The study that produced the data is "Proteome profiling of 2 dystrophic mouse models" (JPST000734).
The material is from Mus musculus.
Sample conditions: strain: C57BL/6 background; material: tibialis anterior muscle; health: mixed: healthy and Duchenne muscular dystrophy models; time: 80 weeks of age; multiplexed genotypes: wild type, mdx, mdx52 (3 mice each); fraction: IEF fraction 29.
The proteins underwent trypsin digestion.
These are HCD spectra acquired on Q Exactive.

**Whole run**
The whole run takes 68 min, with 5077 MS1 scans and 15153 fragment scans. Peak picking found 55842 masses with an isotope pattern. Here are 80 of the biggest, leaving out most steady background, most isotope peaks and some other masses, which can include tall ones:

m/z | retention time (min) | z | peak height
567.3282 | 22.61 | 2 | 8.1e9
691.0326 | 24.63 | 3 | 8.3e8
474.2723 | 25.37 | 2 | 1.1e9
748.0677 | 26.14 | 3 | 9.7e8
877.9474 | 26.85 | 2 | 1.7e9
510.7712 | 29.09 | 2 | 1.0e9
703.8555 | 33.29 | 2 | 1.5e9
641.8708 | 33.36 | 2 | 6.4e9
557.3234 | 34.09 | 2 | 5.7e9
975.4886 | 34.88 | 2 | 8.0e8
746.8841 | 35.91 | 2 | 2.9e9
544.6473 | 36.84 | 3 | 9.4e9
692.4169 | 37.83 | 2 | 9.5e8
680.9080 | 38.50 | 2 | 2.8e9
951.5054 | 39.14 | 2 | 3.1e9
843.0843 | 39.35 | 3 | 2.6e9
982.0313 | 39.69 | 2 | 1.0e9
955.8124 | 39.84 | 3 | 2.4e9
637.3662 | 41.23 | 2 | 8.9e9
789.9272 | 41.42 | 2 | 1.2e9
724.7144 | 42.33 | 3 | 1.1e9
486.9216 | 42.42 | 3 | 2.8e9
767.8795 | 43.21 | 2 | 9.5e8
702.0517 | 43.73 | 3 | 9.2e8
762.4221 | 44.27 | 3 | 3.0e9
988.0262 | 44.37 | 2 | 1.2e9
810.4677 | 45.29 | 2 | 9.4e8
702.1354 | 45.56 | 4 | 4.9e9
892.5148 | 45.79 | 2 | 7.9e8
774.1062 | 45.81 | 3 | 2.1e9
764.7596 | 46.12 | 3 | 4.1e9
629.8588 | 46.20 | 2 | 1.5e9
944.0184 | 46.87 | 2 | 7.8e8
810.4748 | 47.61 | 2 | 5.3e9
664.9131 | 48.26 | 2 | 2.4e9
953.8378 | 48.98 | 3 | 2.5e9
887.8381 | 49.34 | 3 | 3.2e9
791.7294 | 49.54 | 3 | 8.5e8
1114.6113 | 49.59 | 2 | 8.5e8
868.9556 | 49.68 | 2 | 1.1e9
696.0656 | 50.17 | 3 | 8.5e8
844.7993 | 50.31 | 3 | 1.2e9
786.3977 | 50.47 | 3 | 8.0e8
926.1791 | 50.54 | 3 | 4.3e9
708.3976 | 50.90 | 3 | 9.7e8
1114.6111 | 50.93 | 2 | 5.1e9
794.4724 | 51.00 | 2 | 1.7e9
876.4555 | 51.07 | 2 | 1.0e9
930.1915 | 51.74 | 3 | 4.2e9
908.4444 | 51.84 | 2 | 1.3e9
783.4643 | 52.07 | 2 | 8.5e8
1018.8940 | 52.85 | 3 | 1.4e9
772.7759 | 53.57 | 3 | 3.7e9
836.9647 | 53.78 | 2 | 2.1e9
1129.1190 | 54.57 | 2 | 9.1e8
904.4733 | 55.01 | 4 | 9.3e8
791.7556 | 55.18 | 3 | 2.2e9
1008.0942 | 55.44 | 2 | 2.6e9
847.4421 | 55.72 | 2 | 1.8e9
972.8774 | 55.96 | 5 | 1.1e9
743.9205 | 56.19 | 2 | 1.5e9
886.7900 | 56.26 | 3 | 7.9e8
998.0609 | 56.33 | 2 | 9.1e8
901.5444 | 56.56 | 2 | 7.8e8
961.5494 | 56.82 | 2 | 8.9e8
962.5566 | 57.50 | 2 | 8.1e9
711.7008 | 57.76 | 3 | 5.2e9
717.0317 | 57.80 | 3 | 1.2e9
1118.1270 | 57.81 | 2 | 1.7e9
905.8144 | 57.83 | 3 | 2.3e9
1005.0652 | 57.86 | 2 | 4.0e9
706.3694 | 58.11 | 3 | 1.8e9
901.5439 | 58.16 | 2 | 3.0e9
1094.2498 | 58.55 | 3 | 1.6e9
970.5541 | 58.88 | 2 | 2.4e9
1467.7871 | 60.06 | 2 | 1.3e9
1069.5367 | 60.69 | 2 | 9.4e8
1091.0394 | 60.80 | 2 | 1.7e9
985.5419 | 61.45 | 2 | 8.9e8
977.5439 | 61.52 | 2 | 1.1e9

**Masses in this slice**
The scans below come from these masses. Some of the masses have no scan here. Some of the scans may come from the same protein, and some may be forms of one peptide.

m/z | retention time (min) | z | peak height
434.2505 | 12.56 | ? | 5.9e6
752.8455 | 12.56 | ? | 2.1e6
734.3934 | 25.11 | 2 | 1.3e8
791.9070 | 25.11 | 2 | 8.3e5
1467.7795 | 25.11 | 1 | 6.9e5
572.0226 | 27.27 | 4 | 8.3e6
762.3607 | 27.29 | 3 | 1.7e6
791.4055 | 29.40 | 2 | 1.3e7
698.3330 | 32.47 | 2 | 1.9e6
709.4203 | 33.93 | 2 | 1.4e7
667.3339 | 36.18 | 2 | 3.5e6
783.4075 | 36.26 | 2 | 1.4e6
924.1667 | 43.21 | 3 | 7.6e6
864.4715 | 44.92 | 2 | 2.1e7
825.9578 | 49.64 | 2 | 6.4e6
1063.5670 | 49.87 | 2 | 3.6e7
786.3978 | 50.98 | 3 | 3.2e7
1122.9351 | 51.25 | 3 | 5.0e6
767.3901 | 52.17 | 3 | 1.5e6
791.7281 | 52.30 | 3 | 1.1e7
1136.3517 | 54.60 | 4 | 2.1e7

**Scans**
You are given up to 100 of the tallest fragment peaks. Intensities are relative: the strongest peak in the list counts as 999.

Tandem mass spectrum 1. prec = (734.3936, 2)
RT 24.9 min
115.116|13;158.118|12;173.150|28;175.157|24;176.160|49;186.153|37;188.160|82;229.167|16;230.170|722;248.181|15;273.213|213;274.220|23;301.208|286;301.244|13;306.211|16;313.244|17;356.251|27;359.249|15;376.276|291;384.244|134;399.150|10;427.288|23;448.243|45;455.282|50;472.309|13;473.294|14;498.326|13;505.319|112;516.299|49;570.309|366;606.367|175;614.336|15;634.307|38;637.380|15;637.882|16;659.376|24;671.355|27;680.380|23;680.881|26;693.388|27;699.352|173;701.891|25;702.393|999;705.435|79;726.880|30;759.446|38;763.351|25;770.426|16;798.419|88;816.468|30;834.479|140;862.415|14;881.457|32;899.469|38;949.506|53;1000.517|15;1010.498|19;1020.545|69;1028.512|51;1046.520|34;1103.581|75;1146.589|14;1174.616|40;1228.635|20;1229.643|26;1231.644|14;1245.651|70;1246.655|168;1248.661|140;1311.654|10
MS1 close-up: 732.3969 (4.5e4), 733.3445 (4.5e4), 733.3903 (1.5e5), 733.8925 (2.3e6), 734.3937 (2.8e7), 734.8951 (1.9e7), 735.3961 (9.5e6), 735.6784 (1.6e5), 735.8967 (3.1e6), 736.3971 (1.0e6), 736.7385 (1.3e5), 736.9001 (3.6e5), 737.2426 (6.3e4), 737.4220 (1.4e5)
Top candidate: [TMT6plex]-AM[Oxidation]ADEVTEK[TMT6plex] [99%]
Source protein: Caveolin-1 (Cav1, P49817)
Ion assignments: y1 +K[TMT6plex] (376.28), y2 +E (505.32), y3 +T (606.37), y4 +V (705.44), y5 +E (834.48), y6 +D (949.51), y7 +A (1020.55), b1 +[TMT6plex]-A (301.21), b2 +M[Oxidation] (448.24), b4 +AD (634.31), b5 +E (763.35), b6 +V (862.42), y1-17 (359.25), y5-18 (816.47), y8-64 (1103.58), b2-64 (384.24), b3-64 (455.28), b4-64 (570.31), b5-64 (699.35), b6-64 (798.42), b7-64 (899.47), b8-64 (1028.51), a1 (273.21), precursor-64^2 (702.39), cleaved tag (230.17)

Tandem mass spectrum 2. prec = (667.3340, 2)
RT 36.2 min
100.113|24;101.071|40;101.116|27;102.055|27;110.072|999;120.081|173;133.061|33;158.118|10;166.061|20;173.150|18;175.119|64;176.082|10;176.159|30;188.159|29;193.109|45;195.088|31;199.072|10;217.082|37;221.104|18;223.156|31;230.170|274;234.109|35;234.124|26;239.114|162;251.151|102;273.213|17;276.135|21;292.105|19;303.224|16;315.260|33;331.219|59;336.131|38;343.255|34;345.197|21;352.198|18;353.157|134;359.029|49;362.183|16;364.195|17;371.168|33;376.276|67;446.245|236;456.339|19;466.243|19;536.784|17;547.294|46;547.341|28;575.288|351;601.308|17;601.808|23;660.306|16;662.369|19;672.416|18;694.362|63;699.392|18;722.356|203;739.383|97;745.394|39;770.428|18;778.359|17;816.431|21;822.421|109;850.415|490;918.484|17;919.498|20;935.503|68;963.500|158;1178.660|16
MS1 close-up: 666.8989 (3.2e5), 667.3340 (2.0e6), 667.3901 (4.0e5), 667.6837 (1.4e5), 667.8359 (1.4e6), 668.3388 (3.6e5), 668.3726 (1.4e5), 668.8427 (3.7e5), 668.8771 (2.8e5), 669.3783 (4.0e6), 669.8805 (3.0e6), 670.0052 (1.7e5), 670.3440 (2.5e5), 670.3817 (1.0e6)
Top candidate: [TMT6plex]-TDEFQLHTN [99%]
Source protein: Non-selective voltage-gated ion channel VDAC1 (Vdac1, Q60932)
Ion assignments: y1 +N (133.06), y2 +T (234.11), y3 +H (371.17), b1 +[TMT6plex]-T (331.22), b2 +D (446.25), b3 +E (575.29), b4 +F (722.36), b5 +Q (850.42), b6 +L (963.50), b8^2 +HT (601.31), y2-17 (217.08), y3-18 (353.16), y4-18 (466.24), a1 (303.22), a3 (547.29), a4 (694.36), a5 (822.42), a6 (935.50), int HT-18 (221.10), int LH-28 (223.16), int HT (239.11), int LH (251.15), int FQ (276.14), int LHT (352.20), Imm-Q (101.07), Imm-E (102.06), Imm-H (110.07), Imm-F (120.08), cleaved tag (230.17), b8^2 M+1 (601.81)

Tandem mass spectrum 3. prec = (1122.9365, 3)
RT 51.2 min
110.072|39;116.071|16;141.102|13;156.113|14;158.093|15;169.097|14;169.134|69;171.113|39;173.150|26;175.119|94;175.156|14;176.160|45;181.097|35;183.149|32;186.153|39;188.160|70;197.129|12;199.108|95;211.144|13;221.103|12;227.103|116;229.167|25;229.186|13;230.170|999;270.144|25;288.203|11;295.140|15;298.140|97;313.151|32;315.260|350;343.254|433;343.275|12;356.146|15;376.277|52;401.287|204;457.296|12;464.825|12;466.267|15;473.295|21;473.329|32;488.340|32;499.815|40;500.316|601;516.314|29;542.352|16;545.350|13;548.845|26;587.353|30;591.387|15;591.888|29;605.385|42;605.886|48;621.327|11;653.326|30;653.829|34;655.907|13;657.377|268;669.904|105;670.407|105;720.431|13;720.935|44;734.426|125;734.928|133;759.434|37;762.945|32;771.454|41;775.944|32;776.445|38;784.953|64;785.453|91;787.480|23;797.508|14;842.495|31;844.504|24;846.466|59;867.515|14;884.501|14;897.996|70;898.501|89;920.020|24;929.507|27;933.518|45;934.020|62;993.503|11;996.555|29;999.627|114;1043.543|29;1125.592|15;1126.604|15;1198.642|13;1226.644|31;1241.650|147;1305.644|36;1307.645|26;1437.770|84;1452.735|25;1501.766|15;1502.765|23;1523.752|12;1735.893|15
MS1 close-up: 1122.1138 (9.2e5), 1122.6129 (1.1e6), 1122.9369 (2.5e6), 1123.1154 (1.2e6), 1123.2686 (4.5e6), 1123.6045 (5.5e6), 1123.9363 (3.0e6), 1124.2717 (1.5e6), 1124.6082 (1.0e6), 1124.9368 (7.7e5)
Top candidate: [TMT6plex]-IPSK[TMT6plex]DPLEETPEAPVPTNM[Oxidation]STAADLLR [99%]
Source protein: Tensin-2 (Tns2, Q8CGB6)
Ion assignments: y1 +R (175.12), y2 +L (288.20), y3 +L (401.29), y4 +D (516.31), y5 +A (587.35), y7 +TA (759.43), y8 +S (846.47), y9 +M[Oxidation] (993.50), y12 +PTN (1305.64), y12^2 (653.33), y14 +PV (1501.77), b1 +[TMT6plex]-I (343.25), b5 (999.63), b5^2 (500.32), b6^2 +P (548.85), b7^2 +L (605.39), b8^2 +E (669.90), b9^2 +E (734.43), b10^2 +T (784.95), b12^2 +PE (898.00), b13^2 +A (933.52), y1-17 (158.09), y9-64 (929.51), y10-64 (1043.54), y12-64 (1241.65), y12-64^2 (621.33), y14-64 (1437.77), b10-18^2 (775.94), b10-17^2 (776.45), a1 (315.26), int AP-28 (141.10), int AP (169.10), int PV-28 (169.13), int TP-28 (171.11), int TP-18 (181.10), int PL-28 (183.15), int PV (197.13), int TP (199.11), int PL (211.14), int PE (227.10), int PTN-18 (295.14), int PEA (298.14), int PTN (313.15), int K[TMT6plex]D (473.30), int PSK[TMT6plex] (542.35), int PSK[TMT6plex]D (657.38), int PSK[TMT6plex]DPL (867.52), cleaved tag (230.17), b7^2 M+1 (605.89), y12^2 M+1 (653.83), b8^2 M+1 (670.41), b9^2 M+1 (734.93), b10^2 M+1 (785.45), b12^2 M+1 (898.50), b13^2 M+1 (934.02), y14 M+1 (1502.77)

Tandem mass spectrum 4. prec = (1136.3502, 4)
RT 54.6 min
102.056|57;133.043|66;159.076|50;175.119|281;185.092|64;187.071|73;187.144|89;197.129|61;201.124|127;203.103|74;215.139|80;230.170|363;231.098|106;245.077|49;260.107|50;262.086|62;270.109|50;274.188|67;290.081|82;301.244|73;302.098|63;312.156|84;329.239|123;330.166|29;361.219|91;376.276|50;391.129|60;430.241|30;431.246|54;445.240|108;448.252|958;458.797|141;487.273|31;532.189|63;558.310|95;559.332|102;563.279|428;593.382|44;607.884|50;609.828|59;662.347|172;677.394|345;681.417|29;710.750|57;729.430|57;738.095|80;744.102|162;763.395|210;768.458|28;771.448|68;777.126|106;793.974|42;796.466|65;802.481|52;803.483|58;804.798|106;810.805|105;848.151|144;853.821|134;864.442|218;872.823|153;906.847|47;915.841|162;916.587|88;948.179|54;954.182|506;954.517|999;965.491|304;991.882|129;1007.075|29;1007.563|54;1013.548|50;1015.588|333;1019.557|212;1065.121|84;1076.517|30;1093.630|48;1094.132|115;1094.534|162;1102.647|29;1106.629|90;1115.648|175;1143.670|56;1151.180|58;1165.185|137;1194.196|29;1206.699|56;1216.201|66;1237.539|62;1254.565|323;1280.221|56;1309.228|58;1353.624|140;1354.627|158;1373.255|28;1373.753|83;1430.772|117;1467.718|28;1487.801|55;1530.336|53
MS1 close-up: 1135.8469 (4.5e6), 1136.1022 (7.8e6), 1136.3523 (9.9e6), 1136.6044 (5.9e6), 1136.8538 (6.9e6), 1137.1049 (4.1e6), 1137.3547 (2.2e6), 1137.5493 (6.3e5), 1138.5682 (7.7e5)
Top candidate: [TMT6plex]-VTEK[TMT6plex]PSIFSRPLTDVTVTEGEDLTLVC[Carbamidomethyl]ETTTVDSSVR with an M+2 precursor [99%]
Source protein: Obscurin (Obscn, A2AAJ9)
Ion assignments: y1 +R (175.12), y2 +V (274.19), y3 +S (361.22), y4 +S (448.25), y5 +D (563.28), y6 +V (662.35), y7 +T (763.40), y8 +T (864.44), y9 +T (965.49), y10 +E (1094.53), y11 +C[Carbamidomethyl] (1254.57), y12 +V (1353.62), b1 +[TMT6plex]-V (329.24), b3 +TE (559.33), b4 +K[TMT6plex] (916.59), b4^2 (458.80), b10^2 (802.48), b14^2 (1015.59), b14^3 (677.39), b15^2 +V (1065.12), b16^2 +T (1115.65), b16^3 (744.10), b17^2 +V (1165.19), b17^3 (777.13), b18^3 +T (810.81), b19^2 +E (1280.22), b19^3 (853.82), b20^3 +G (872.82), b21^2 +E (1373.26), b21^3 (915.84), b22^2 +D (1430.77), b22^3 (954.18), b23^3 +L (991.88), y4-18 (430.24), y10-18 (1076.52), y11-17 (1237.54), b10-17^2 (793.97), b14-17^2 (1007.08), b18-18^2 (1206.70), a1 (301.24), int EG-28 (159.08), int PS (185.09), int EG (187.07), int LT-28 (187.14), int LT-18 (197.13), int SI (201.12), int TT (203.10), int LT (215.14), int TE (231.10), int ED (245.08), int VC[Carbamidomethyl] (260.11), int C[Carbamidomethyl]E-28 (262.09), int C[Carbamidomethyl]E (290.08), int GED (302.10), int LTD-18 (312.16), int LTD (330.17), int C[Carbamidomethyl]ET (391.13), Imm-E (102.06), Imm-C(cam) (133.04), cleaved tag (230.17), b22^3 M+1 (954.52), y12 M+1 (1354.63), b21^2 M+1 (1373.75)

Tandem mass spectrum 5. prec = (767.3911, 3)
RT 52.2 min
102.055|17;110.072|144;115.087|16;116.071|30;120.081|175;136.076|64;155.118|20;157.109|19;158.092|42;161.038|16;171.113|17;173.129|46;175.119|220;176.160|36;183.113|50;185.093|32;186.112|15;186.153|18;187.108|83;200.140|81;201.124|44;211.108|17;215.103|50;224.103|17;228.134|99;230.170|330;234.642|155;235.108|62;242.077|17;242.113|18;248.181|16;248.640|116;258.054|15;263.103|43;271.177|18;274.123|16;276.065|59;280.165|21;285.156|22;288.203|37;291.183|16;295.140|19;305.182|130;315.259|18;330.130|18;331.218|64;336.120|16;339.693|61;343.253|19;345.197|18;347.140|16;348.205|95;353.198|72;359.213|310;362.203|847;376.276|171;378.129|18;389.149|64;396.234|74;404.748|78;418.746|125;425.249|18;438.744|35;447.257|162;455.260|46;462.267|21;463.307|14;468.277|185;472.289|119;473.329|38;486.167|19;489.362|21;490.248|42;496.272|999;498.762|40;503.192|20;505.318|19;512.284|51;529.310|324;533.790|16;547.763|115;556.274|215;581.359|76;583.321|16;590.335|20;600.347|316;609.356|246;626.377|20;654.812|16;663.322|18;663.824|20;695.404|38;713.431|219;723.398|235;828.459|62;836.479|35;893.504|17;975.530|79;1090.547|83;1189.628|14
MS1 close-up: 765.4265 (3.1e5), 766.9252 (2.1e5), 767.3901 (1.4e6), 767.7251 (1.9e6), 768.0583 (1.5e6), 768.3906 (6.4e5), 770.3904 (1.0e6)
Top candidate: [TMT6plex]-EHINLGCDVDFDIAGPSIR [99%]
Source protein: Non-selective voltage-gated ion channel VDAC1 (Vdac1, Q60932)
Ion assignments: y1 +R (175.12), y2 +I (288.20), y4 +PS (472.29), y5 +G (529.31), y6 +A (600.35), y7 +I (713.43), y8 +D (828.46), y9 +F (975.53), y10 +D (1090.55), y11 +V (1189.63), b1 +[TMT6plex]-E (359.21), b2 +H (496.27), b2^2 (248.64), b3 +I (609.36), b3^2 (305.18), b4 +N (723.40), b4^2 (362.20), b5 +L (836.48), b5^2 (418.75), b6 +G (893.50), b6^2 (447.26), b7^2 +C (498.76), b8^2 +D (556.27), b10^2 +VD (663.32), y1-18 (157.11), y1-17 (158.09), y2-17 (271.18), y4-17 (455.26), y4-17^2 (228.13), y5-17 (512.28), y6-17 (583.32), b4-18^2 (353.20), b6-17^2 (438.74), b7-17^2 (490.25), b8-17^2 (547.76), b10-17^2 (654.81), a1 (331.22), a2 (468.28), a3 (581.36), a4 (695.40), int GC (161.04), int LG (171.11), int SI-28 (173.13), int SI-18 (183.11), int PS (185.09), int DV-28 (187.11), int SI (201.12), int DV (215.10), int GPS-18 (224.10), int DF-28 (235.11), int GPS (242.11), int DF (263.10), int LGC (274.12), int GCD (276.07), int NLG (285.16), int DVD (330.13), int DFD (378.13), int LGCD (389.15), Imm-E (102.06), Imm-H (110.07), Imm-F (120.08), cleaved tag (230.17), b10^2 M+1 (663.82)

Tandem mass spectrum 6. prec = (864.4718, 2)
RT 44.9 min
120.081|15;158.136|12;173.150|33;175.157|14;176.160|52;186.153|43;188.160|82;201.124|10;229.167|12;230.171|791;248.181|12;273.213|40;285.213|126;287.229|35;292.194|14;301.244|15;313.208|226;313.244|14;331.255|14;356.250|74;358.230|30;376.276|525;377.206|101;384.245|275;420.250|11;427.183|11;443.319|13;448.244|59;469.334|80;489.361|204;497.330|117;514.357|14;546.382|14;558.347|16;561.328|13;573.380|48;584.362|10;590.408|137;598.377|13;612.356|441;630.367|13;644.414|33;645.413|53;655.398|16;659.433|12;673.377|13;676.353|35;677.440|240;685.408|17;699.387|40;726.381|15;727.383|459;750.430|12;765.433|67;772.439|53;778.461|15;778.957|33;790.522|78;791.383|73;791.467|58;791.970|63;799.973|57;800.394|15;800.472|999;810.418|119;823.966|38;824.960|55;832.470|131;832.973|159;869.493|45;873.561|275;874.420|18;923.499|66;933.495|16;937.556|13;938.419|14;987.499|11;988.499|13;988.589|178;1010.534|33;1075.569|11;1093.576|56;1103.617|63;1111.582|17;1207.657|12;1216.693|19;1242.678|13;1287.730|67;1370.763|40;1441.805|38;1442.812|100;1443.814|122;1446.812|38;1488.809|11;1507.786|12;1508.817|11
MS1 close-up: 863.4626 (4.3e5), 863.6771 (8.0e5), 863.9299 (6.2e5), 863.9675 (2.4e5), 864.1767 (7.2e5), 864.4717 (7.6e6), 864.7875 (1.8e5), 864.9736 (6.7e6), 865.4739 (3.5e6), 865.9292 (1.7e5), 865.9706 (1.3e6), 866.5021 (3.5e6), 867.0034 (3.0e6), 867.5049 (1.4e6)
Top candidate: [TMT6plex]-M[Oxidation]ALDDM[Oxidation]ISTLK[TMT6plex] [99%]
Source protein: T-complex protein 1 subunit gamma (Cct3, P80318)
Ion assignments: y1 +K[TMT6plex] (376.28), y2 +L (489.36), y3 +T (590.41), y4 +S (677.44), y5 +I (790.52), y6 +M[Oxidation] (937.56), b1 +[TMT6plex]-M[Oxidation] (377.21), b2 +A (448.24), b3 +L (561.33), b4 +D (676.35), b5 +D (791.38), b6 +M[Oxidation] (938.42), y3-17 (573.38), y4-18 (659.43), y6-64 (873.56), y7-64 (988.59), y8-64 (1103.62), y9-64 (1216.69), y10-64 (1287.73), b2-64 (384.25), b3-64 (497.33), b4-64 (612.36), b5-64 (727.38), b6-64 (874.42), b7-64 (987.50), a2 (420.25), precursor-64^2 (832.47), cleaved tag (230.17), precursor-64^2 M+1 (832.97), b7-64 M+1 (988.50)

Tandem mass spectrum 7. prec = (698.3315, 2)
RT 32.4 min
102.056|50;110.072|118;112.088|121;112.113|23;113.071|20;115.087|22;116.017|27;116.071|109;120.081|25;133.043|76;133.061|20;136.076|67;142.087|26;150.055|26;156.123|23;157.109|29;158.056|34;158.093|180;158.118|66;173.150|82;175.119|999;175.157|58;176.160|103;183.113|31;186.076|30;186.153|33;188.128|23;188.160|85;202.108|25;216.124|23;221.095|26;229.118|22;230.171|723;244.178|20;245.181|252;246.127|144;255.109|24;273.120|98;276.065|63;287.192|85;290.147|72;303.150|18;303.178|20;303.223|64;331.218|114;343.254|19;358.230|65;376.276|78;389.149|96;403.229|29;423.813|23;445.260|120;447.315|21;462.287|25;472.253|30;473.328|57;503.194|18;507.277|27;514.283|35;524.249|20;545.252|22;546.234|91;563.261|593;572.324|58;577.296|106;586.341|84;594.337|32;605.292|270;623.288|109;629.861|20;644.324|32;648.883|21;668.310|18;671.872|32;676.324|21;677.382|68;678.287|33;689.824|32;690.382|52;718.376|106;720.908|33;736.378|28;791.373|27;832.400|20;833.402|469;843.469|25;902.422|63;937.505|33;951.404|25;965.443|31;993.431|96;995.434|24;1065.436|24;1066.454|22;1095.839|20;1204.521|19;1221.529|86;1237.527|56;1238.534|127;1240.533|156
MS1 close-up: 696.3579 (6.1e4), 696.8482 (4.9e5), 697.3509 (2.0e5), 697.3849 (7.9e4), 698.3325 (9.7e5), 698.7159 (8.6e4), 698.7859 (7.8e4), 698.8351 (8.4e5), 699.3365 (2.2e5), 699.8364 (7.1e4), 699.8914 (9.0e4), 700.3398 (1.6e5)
Top candidate: [TMT6plex]-TNC[Carbamidomethyl]LDC[Carbamidomethyl]LDR [99%]
Source protein: Synaptojanin-1 (Synj1, Q8CHC4)
Ion assignments: y1 +R (175.12), y2 +D (290.15), y3 +L (403.23), y4 +C[Carbamidomethyl] (563.26), y5 +D (678.29), y6 +L (791.37), y7 +C[Carbamidomethyl] (951.40), y8 +N (1065.44), b1 +[TMT6plex]-T (331.22), b2 +N (445.26), b3 +C[Carbamidomethyl] (605.29), b4 +L (718.38), b5 +D (833.40), b6 +C[Carbamidomethyl] (993.43), y1-18 (157.11), y1-17 (158.09), y2-17 (273.12), y4-18 (545.25), y4-17 (546.23), b8-17 (1204.52), a1 (303.22), a3 (577.30), a4 (690.38), a6 (965.44), precursor-17^2 (689.82), int LD (229.12), int DC[Carbamidomethyl] (276.07), int C[Carbamidomethyl]LD (389.15), int NC[Carbamidomethyl]LD (503.19), Imm-R-17 (112.09), Imm-C(cam) (133.04), cleaved tag (230.17)

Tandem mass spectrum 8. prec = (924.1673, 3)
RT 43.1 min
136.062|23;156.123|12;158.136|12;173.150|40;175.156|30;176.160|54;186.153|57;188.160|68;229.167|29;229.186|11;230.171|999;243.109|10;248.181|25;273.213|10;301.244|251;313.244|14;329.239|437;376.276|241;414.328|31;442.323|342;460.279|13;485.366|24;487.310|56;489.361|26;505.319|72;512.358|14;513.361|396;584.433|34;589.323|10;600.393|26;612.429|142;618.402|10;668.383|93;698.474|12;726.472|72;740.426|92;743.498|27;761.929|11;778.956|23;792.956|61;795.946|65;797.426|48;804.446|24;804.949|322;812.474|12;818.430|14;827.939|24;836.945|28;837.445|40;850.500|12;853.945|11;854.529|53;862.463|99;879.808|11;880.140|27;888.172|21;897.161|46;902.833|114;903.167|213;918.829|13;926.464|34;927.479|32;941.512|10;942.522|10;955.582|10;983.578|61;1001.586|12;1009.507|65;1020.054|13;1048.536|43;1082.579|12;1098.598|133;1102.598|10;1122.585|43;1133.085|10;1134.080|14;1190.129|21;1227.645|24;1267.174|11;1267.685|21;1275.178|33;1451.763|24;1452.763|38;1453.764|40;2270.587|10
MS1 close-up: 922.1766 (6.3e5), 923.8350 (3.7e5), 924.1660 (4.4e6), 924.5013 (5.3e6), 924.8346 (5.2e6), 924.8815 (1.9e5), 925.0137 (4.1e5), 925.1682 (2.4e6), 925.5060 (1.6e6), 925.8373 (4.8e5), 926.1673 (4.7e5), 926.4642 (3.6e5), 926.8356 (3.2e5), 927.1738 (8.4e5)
Top candidate: [TMT6plex]-VLAVNQEN[Deamidated]EK[TMT6plex]LM[Oxidation]EEYEK[TMT6plex] [99%]
Source protein: Alpha-actinin-3 (Actn3, O88990)
Ion assignments: y1 +K[TMT6plex] (376.28), y2 +E (505.32), y3 +Y (668.38), y4 +E (797.43), y5 +E (926.46), y9^2 (836.95), b1 +[TMT6plex]-V (329.24), b2 +L (442.32), b3 +A (513.36), b4 +V (612.43), b5 +N (726.47), b6 +Q (854.53), b7 +E (983.58), b8 +N[Deamidated] (1098.60), b9 +E (1227.65), b10^2 +K[TMT6plex] (792.96), y2-18 (487.31), y6-64 (1009.51), y7-64 (1122.59), y9-64^2 (804.95), y9-18^2 (827.94), a1 (301.24), a2 (414.33), a3 (485.37), a4 (584.43), a5 (698.47), a7 (955.58), precursor-64^3 (902.83), int NQ (243.11), int EK[TMT6plex]L (600.39), cleaved tag (230.17), y9^2 M+1 (837.45), precursor-64^3 M+1 (903.17)

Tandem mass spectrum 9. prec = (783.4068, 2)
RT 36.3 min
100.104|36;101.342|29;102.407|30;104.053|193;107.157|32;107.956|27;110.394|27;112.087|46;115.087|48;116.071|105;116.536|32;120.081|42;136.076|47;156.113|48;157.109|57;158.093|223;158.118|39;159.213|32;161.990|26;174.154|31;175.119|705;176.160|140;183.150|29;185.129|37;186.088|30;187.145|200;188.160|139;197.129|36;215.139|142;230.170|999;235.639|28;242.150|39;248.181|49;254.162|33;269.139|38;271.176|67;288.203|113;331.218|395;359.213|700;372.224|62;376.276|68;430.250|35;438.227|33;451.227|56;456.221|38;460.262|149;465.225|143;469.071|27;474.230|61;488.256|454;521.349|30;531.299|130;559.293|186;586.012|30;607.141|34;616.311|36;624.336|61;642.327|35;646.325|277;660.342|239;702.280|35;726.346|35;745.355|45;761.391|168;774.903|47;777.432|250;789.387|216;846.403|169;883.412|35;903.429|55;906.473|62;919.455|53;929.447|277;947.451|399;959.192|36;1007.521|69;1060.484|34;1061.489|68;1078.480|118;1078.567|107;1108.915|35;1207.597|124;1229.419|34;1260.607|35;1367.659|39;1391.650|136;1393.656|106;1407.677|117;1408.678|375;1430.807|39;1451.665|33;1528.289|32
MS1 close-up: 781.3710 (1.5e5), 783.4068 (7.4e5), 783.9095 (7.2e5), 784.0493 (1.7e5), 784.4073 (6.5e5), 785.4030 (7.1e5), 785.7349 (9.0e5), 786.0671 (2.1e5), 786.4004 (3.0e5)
Top candidate: [TMT6plex]-EEATEGTMVTLR [99%]
Source protein: Obscurin (Obscn, A2AAJ9)
Ion assignments: y1 +R (175.12), y2 +L (288.20), y7 (777.43), y8 +E (906.47), y9 +T (1007.52), y10 +A (1078.57), y11 +E (1207.60), b1 +[TMT6plex]-E (359.21), b2 +E (488.26), b3 +A (559.29), b4 +T (660.34), b5 +E (789.39), b6 +G (846.40), b7 +T (947.45), y1-18 (157.11), y1-17 (158.09), y2-17 (271.18), y3-17 (372.22), b4-18 (642.33), b7-18 (929.45), b8-18 (1060.48), b10-18 (1260.61), a1 (331.22), a2 (460.26), a3 (531.30), a5 (761.39), a7 (919.46), int TL-28 (187.15), int TL-18 (197.13), int TL (215.14), Imm-M (104.05), Imm-R-17 (112.09), cleaved tag (230.17)

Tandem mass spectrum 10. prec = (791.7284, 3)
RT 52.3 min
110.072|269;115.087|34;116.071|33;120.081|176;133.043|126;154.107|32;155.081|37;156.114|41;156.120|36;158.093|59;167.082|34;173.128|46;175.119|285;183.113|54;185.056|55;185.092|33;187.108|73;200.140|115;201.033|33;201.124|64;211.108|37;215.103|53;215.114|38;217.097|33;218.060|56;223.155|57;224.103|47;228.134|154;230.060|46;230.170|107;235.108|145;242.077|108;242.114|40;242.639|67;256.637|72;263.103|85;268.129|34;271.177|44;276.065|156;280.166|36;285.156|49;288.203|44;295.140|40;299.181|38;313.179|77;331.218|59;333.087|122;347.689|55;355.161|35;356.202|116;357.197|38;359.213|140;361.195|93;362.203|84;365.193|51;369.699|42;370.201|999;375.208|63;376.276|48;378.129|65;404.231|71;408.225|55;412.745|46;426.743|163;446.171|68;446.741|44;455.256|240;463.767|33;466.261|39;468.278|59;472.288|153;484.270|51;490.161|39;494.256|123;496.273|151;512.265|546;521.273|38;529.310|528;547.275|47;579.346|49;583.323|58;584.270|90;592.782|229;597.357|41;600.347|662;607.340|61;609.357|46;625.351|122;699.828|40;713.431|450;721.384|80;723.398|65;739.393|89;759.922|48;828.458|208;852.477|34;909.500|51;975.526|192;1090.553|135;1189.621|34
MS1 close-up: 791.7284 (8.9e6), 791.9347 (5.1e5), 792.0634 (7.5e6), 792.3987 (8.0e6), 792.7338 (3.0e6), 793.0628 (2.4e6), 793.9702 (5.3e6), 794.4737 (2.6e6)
Relative to scan 5, this peptide measures about 73.01 Da heavier. Shared peaks include that scan's y4, y5, y6, y7, y8, y9, y10 and y11. Shifted by that mass, divided by the ion's charge: that scan's b5 to 909.50 (b6 here), b5^2 to 455.26 (b6^2 here), b8^2 to 592.78, b10^2 to 699.83.
Top candidate: [TMT6plex]-EH[Oxidation]INLGC[Carbamidomethyl]DVDFDIAGPSIR [75%]; else other [25%]
Source protein: Non-selective voltage-gated ion channel VDAC1 (Vdac1, Q60932), if the peptide is right
Ion assignments: y1 +R (175.12), y2 +I (288.20), y4 +PS (472.29), y5 +G (529.31), y6 +A (600.35), y7 +I (713.43), y8 +D (828.46), y9 +F (975.53), y10 +D (1090.55), y11 +V (1189.62), b1 +[TMT6plex]-E (359.21), b2 +H[Oxidation] (512.27), b2^2 (256.64), b3 +I (625.35), b3^2 (313.18), b4 +N (739.39), b4^2 (370.20), b5 +L (852.48), b5^2 (426.74), b6 +G (909.50), b6^2 (455.26), b8^2 +C[Carbamidomethyl]D (592.78), b10^2 +VD (699.83), y1-17 (158.09), y2-17 (271.18), y4-17^2 (228.13), y6-17 (583.32), b2-18 (494.26), b3-18 (607.34), b4-18 (721.38), b4-18^2 (361.20), b6-17^2 (446.74), b8-17^2 (584.27), a1 (331.22), a2 (484.27), a3 (597.36), int GP (155.08), int PS-18 (167.08), int SI-28 (173.13), int SI-18 (183.11), int PS (185.09), int DV-28 (187.11), int SI (201.12), int DV (215.10), int GC[Carbamidomethyl] (218.06), int GPS-18 (224.10), int DF-28 (235.11), int GPS (242.11), int DF (263.10), int C[Carbamidomethyl]D (276.07), int NLG (285.16), int GC[Carbamidomethyl]D (333.09), int DFD (378.13), int LGC[Carbamidomethyl]D (446.17), int C[Carbamidomethyl]DVD (490.16), Imm-H (110.07), Imm-F (120.08), Imm-C(cam) (133.04), cleaved tag (230.17)

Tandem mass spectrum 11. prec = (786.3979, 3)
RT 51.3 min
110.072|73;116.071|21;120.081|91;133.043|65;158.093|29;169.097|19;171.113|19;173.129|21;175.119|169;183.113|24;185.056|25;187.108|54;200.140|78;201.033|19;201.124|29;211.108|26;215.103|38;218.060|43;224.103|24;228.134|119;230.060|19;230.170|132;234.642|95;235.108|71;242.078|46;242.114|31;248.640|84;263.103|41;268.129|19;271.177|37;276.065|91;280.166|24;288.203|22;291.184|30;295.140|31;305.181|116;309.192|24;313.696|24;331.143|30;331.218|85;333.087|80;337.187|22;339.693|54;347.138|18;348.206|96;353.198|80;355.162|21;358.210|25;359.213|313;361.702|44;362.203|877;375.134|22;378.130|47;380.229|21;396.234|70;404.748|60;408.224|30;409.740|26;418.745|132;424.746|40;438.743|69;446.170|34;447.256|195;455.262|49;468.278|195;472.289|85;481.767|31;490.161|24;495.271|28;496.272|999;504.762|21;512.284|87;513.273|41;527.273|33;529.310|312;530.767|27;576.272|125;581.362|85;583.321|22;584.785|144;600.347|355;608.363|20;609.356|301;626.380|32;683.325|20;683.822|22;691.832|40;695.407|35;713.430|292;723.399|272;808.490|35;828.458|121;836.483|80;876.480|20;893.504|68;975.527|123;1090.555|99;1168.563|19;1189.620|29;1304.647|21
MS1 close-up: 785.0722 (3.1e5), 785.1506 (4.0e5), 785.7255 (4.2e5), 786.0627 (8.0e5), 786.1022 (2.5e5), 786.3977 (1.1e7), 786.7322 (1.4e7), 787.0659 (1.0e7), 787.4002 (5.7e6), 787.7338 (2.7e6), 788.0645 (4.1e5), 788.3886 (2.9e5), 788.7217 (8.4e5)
Compared with scan 5, this peptide measures about 57.02 Da heavier. Shared peaks include that scan's y4, y5, y6, y7, y8, y9, y10 and y11. Moved by the same mass, divided by the ion's charge: that scan's b7^2 to 527.27, b8^2 to 584.79, b10^2 to 691.83.
Top candidate: [TMT6plex]-EHINLGC[Carbamidomethyl]DVDFDIAGPSIR [99%]
Source protein: Non-selective voltage-gated ion channel VDAC1 (Vdac1, Q60932)
Ion assignments: y1 +R (175.12), y2 +I (288.20), y4 +PS (472.29), y5 +G (529.31), y6 +A (600.35), y7 +I (713.43), y8 +D (828.46), y9 +F (975.53), y10 +D (1090.56), y11 +V (1189.62), y12 +D (1304.65), b1 +[TMT6plex]-E (359.21), b2 +H (496.27), b2^2 (248.64), b3 +I (609.36), b3^2 (305.18), b4 +N (723.40), b4^2 (362.20), b5 +L (836.48), b5^2 (418.75), b6 +G (893.50), b6^2 (447.26), b7^2 +C[Carbamidomethyl] (527.27), b8 +D (1168.56), b8^2 (584.79), b10^2 +VD (691.83), y1-17 (158.09), y2-17 (271.18), y3-17 (358.21), y4-17 (455.26), y4-17^2 (228.13), y5-17 (512.28), y6-17 (583.32), b4-18^2 (353.20), b5-18^2 (409.74), b6-17 (876.48), b6-17^2 (438.74), b8-17^2 (576.27), b10-17^2 (683.33), a1 (331.22), a2 (468.28), a3 (581.36), a4 (695.41), a5 (808.49), int LG (171.11), int SI-28 (173.13), int SI-18 (183.11), int DV-28 (187.11), int SI (201.12), int DV (215.10), int GC[Carbamidomethyl] (218.06), int GPS-18 (224.10), int DF-28 (235.11), int GPS (242.11), int DF (263.10), int C[Carbamidomethyl]D (276.07), int LGC[Carbamidomethyl] (331.14), int GC[Carbamidomethyl]D (333.09), int C[Carbamidomethyl]DV (375.13), int DFD (378.13), int LGC[Carbamidomethyl]D (446.17), int C[Carbamidomethyl]DVD (490.16), Imm-H (110.07), Imm-F (120.08), Imm-C(cam) (133.04), cleaved tag (230.17), b10-17^2 M+1 (683.82)

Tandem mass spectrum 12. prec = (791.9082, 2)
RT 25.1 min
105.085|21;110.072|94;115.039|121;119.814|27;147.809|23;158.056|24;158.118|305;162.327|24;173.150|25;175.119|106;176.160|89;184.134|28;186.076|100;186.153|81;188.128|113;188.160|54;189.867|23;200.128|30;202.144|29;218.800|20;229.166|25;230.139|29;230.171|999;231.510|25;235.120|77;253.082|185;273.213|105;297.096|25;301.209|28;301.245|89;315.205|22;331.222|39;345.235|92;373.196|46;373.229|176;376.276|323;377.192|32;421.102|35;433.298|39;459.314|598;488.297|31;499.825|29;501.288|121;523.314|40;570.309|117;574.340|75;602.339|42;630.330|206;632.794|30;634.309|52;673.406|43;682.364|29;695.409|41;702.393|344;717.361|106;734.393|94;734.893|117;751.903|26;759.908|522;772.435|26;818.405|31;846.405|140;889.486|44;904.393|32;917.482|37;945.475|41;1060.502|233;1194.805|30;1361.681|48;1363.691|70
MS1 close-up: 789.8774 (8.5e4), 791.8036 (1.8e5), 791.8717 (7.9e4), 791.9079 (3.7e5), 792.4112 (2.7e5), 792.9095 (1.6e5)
Top candidate: [TMT6plex]-E[Methyl]QESEVDM[Oxidation]K[TMT6plex] [90%]
Source protein: NADH dehydrogenase [ubiquinone] iron-sulfur protein 8, mitochondrial (Ndufs8, Q8K3J1)
Ion assignments: y1 +K[TMT6plex] (376.28), y2 +M[Oxidation] (523.31), b1 +[TMT6plex]-E[Methyl] (373.23), b2 +Q (501.29), b3 +E (630.33), b4 +S (717.36), b5 +E (846.41), b6 +V (945.48), b7 +D (1060.50), y2-64 (459.31), y3-64 (574.34), y4-64 (673.41), y6-64 (889.49), a1 (345.24), a3 (602.34), a5 (818.41), a6 (917.48), precursor-64^2 (759.91), cleaved tag (230.17)

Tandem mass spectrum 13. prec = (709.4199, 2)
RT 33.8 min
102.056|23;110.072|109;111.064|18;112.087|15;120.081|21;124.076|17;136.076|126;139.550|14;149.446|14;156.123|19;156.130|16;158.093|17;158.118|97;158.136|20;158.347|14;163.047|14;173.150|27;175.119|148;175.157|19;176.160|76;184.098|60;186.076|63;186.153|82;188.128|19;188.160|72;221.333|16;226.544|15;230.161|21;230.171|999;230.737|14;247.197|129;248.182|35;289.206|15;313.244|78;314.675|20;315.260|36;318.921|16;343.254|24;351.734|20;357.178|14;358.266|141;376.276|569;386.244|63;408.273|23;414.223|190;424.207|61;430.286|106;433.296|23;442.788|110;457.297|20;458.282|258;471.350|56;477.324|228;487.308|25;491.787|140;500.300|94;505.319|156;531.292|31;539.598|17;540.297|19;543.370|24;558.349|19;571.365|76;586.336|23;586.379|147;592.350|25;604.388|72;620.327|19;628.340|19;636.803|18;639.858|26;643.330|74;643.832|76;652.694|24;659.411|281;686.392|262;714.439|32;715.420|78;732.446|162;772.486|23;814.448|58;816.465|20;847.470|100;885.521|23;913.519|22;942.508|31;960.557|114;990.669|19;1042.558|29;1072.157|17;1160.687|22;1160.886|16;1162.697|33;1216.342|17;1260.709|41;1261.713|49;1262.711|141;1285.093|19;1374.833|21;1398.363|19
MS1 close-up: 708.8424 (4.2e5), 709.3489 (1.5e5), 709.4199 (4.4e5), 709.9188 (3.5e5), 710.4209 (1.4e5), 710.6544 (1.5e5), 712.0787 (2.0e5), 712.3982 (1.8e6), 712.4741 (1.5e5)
Top candidate: [TMT6plex]-K[Succinyl]LDQVEK[TMT6plex] [90%]
Source protein: ATP synthase peripheral stalk subunit OSCP, mitochondrial (Atp5po, Q9DB20)
Ion assignments: y1 +K[TMT6plex] (376.28), y2 +E (505.32), y3 +V (604.39), y4 +Q (732.45), y5 +D (847.47), y6 +L (960.56), b1 +[TMT6plex]-K[Succinyl] (458.28), b2 +L (571.37), b3 +D (686.39), b4 +Q (814.45), b5 +V (913.52), b6 +E (1042.56), y1-18 (358.27), y2-18 (487.31), y3-18 (586.38), y4-18 (714.44), y4-17 (715.42), a1 (430.29), a2 (543.37), a5 (885.52), int LDQ (357.18), Imm-E (102.06), cleaved tag (230.17)

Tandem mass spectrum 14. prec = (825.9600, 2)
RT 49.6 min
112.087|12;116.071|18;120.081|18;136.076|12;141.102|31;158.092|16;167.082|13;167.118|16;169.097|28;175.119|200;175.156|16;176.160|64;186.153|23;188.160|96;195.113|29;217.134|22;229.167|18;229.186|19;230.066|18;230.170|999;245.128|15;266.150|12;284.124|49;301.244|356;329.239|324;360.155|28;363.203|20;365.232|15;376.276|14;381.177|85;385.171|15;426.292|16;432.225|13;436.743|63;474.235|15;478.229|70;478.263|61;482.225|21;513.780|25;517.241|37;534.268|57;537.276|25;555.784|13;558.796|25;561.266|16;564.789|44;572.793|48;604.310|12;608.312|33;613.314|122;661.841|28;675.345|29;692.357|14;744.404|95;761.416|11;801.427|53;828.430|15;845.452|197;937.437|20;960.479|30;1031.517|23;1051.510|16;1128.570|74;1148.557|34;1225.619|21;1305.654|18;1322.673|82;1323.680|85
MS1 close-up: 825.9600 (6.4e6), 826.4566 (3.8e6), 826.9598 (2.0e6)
Top candidate: [TMT6plex]-VPPPADTPLPFDR [99%]
Source protein: Complement C1q tumor necrosis factor-related protein 5 (C1qtnf5, Q8K479)
Ion assignments: y1 +R (175.12), y4 +PFD (534.27), y6 +PL (744.40), y7 +T (845.45), y8 +D (960.48), y9 +A (1031.52), y10 +P (1128.57), y10^2 (564.79), y11 +P (1225.62), y11^2 (613.31), y12 +P (1322.67), y12^2 (661.84), b1 +[TMT6plex]-V (329.24), b2 +P (426.29), y1-17 (158.09), y4-17 (517.24), y7-17 (828.43), y10-18^2 (555.78), y11-18^2 (604.31), y12-17 (1305.65), a1 (301.24), int PA-28 (141.10), int PP-28 (167.12), int PA (169.10), int PP (195.11), int PF-28 (217.13), int PF (245.13), int PPA (266.15), int PAD (284.12), int PFD (360.16), int PPPA (363.20), int PPAD (381.18), int PADT (385.17), int PPPAD (478.23), int PPADT (482.23), Imm-R-17 (112.09), Imm-F (120.08), cleaved tag (230.17), y12 M+1 (1323.68)

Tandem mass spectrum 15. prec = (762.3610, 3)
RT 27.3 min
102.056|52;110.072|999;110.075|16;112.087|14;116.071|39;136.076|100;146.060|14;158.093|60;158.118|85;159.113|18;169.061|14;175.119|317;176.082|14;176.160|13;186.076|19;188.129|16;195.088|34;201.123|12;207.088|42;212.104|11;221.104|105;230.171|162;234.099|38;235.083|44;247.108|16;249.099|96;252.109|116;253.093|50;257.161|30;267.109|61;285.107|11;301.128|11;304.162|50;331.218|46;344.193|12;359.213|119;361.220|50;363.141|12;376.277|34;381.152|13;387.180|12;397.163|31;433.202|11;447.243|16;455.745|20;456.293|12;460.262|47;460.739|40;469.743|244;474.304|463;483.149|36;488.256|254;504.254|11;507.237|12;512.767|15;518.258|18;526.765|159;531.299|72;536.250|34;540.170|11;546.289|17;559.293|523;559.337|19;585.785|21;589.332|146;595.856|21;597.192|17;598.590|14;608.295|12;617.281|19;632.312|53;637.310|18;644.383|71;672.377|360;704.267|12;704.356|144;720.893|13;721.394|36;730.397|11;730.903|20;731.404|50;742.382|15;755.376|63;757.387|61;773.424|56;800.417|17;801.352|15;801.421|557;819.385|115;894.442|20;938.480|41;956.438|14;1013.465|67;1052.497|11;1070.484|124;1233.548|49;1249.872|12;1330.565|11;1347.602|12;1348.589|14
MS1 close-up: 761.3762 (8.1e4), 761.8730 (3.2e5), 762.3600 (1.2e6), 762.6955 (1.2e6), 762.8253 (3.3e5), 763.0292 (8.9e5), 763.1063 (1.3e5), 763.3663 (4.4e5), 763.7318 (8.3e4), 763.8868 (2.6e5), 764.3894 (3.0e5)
Top candidate: [TMT6plex]-EEAIEHNYGGHDDDLSVR [99%]
Source protein: Ubiquitin carboxyl-terminal hydrolase 7 (Usp7, Q6A4J8)
Ion assignments: y1 +R (175.12), y3 +SV (361.22), y4 +L (474.30), y5 +D (589.33), y6 +D (704.36), y7 +D (819.39), y8 +H (956.44), y9 +G (1013.47), y9^2 (507.24), y10 +G (1070.48), y11 +Y (1233.55), y11^2 (617.28), y12 +N (1347.60), b1 +[TMT6plex]-E (359.21), b2 +E (488.26), b3 +A (559.29), b4 +I (672.38), b5 +E (801.42), b6 +H (938.48), b6^2 (469.74), b7^2 +N (526.77), b8^2 +Y (608.30), y1-17 (158.09), y2-17 (257.16), y3-17 (344.19), y4-18 (456.29), y12-17 (1330.57), b6-18^2 (460.74), a1 (331.22), a2 (460.26), a3 (531.30), a4 (644.38), a5 (773.42), int GH (195.09), int LS (201.12), int EH-18 (249.10), int HN (252.11), int HD (253.09), int EH (267.11), int EHN-18 (363.14), int EHN (381.15), int HDDD (483.15), Imm-E (102.06), Imm-H (110.07), Imm-R-17 (112.09), Imm-Y (136.08), cleaved tag (230.17)

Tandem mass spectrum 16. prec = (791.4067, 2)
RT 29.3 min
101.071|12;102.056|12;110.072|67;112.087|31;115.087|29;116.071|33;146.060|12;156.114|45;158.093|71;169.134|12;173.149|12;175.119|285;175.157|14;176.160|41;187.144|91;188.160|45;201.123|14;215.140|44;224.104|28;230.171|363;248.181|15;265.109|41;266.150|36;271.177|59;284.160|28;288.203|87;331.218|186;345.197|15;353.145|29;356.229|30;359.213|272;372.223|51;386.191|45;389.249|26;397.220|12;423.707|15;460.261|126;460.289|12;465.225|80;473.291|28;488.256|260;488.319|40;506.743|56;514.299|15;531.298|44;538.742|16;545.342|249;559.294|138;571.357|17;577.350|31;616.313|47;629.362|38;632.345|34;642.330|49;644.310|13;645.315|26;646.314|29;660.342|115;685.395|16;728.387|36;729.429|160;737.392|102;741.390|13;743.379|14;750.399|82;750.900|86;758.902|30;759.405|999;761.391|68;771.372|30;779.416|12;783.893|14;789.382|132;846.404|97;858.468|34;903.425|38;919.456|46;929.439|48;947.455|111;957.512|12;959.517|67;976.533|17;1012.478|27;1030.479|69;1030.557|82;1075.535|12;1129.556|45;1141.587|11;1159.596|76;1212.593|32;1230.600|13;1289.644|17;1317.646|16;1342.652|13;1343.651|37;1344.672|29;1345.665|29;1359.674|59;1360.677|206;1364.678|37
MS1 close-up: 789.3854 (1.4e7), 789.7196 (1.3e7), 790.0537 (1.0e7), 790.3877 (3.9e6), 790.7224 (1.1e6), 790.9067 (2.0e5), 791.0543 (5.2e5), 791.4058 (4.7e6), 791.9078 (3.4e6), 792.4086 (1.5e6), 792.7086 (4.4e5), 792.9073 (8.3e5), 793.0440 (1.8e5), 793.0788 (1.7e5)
Compared with scan 9, this peptide measures about 16.00 Da heavier. Shared peaks include scan 9's b2, b3, b4, b5, b6, b7, y1 and y2.
Top candidate: [TMT6plex]-EEATEGTM[Oxidation]VTLR [99%]
Source protein: Obscurin (Obscn, A2AAJ9)
Ion assignments: y1 +R (175.12), y2 +L (288.20), y3 +T (389.25), y4 +V (488.32), y7^2 +GTM[Oxidation] (397.22), b1 +[TMT6plex]-E (359.21), b2 +E (488.26), b3 +A (559.29), b4 +T (660.34), b5 +E (789.38), b6 +G (846.40), b7 +T (947.46), y1-17 (158.09), y2-17 (271.18), y3-17 (372.22), y5-64 (571.36), y7-64 (729.43), y8-64 (858.47), y9-64 (959.52), y10-64 (1030.56), y11-64 (1159.60), b4-18 (642.33), b5-18 (771.37), b7-18 (929.44), b9-64 (1129.56), b10-64 (1230.60), a1 (331.22), a2 (460.26), a3 (531.30), a4 (632.35), a5 (761.39), a7 (919.46), precursor-64^2 (759.41), Imm-E (102.06), Imm-R-17 (112.09), cleaved tag (230.17)

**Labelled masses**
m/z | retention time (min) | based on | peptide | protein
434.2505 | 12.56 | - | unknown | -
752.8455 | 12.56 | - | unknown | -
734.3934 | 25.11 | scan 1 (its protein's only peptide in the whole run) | [TMT6plex]-AM[Oxidation]ADEVTEK[TMT6plex] | Cav1 (rests on one peptide)
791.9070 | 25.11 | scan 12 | [TMT6plex]-E[Methyl]QESEVDM[Oxidation]K[TMT6plex] | Ndufs8
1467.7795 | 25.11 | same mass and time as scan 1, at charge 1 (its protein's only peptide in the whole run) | [TMT6plex]-AM[Oxidation]ADEVTEK[TMT6plex] | Cav1 (rests on one peptide)
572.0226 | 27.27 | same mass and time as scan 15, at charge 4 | [TMT6plex]-EEAIEHNYGGHDDDLSVR | Usp7
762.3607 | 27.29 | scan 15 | [TMT6plex]-EEAIEHNYGGHDDDLSVR | Usp7
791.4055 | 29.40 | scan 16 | [TMT6plex]-EEATEGTM[Oxidation]VTLR | Obscn
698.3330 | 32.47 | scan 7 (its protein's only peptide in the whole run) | [TMT6plex]-TNC[Carbamidomethyl]LDC[Carbamidomethyl]LDR | Synj1 (rests on one peptide)
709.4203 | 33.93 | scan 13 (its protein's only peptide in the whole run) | [TMT6plex]-K[Succinyl]LDQVEK[TMT6plex] | Atp5po (rests on one peptide)
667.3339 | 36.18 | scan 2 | [TMT6plex]-TDEFQLHTN | Vdac1
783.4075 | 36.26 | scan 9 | [TMT6plex]-EEATEGTMVTLR | Obscn
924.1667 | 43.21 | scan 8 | [TMT6plex]-VLAVNQEN[Deamidated]EK[TMT6plex]LM[Oxidation]EEYEK[TMT6plex] | Actn3
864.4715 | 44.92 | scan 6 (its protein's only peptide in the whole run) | [TMT6plex]-M[Oxidation]ALDDM[Oxidation]ISTLK[TMT6plex] | Cct3 (rests on one peptide)
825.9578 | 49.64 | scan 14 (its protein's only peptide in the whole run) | [TMT6plex]-VPPPADTPLPFDR | C1qtnf5 (rests on one peptide)
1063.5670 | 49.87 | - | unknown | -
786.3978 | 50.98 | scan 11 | [TMT6plex]-EHINLGC[Carbamidomethyl]DVDFDIAGPSIR | Vdac1
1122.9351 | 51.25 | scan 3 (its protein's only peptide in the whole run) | [TMT6plex]-IPSK[TMT6plex]DPLEETPEAPVPTNM[Oxidation]STAADLLR | Tns2 (rests on one peptide)
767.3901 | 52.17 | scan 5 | [TMT6plex]-EHINLGCDVDFDIAGPSIR | Vdac1
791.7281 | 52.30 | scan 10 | [TMT6plex]-EH[Oxidation]INLGC[Carbamidomethyl]DVDFDIAGPSIR (uncertain) | Vdac1, if the peptide is right
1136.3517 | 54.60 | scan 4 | [TMT6plex]-VTEK[TMT6plex]PSIFSRPLTDVTVTEGEDLTLVC[Carbamidomethyl]ETTTVDSSVR with an M+2 precursor | Obscn

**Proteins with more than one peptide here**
- Scans 2, 5 and 11: 2 peptides of Non-selective voltage-gated ion channel VDAC1 (Vdac1, Q60932). These scans cover residues 134-152 and 188-196 of its 296 residues. Scan 10 may belong here too.
- Scans 4, 9 and 16: 2 peptides of Obscurin (Obscn, A2AAJ9). These scans cover residues 3523-3559 and 4404-4415 of its 8886 residues.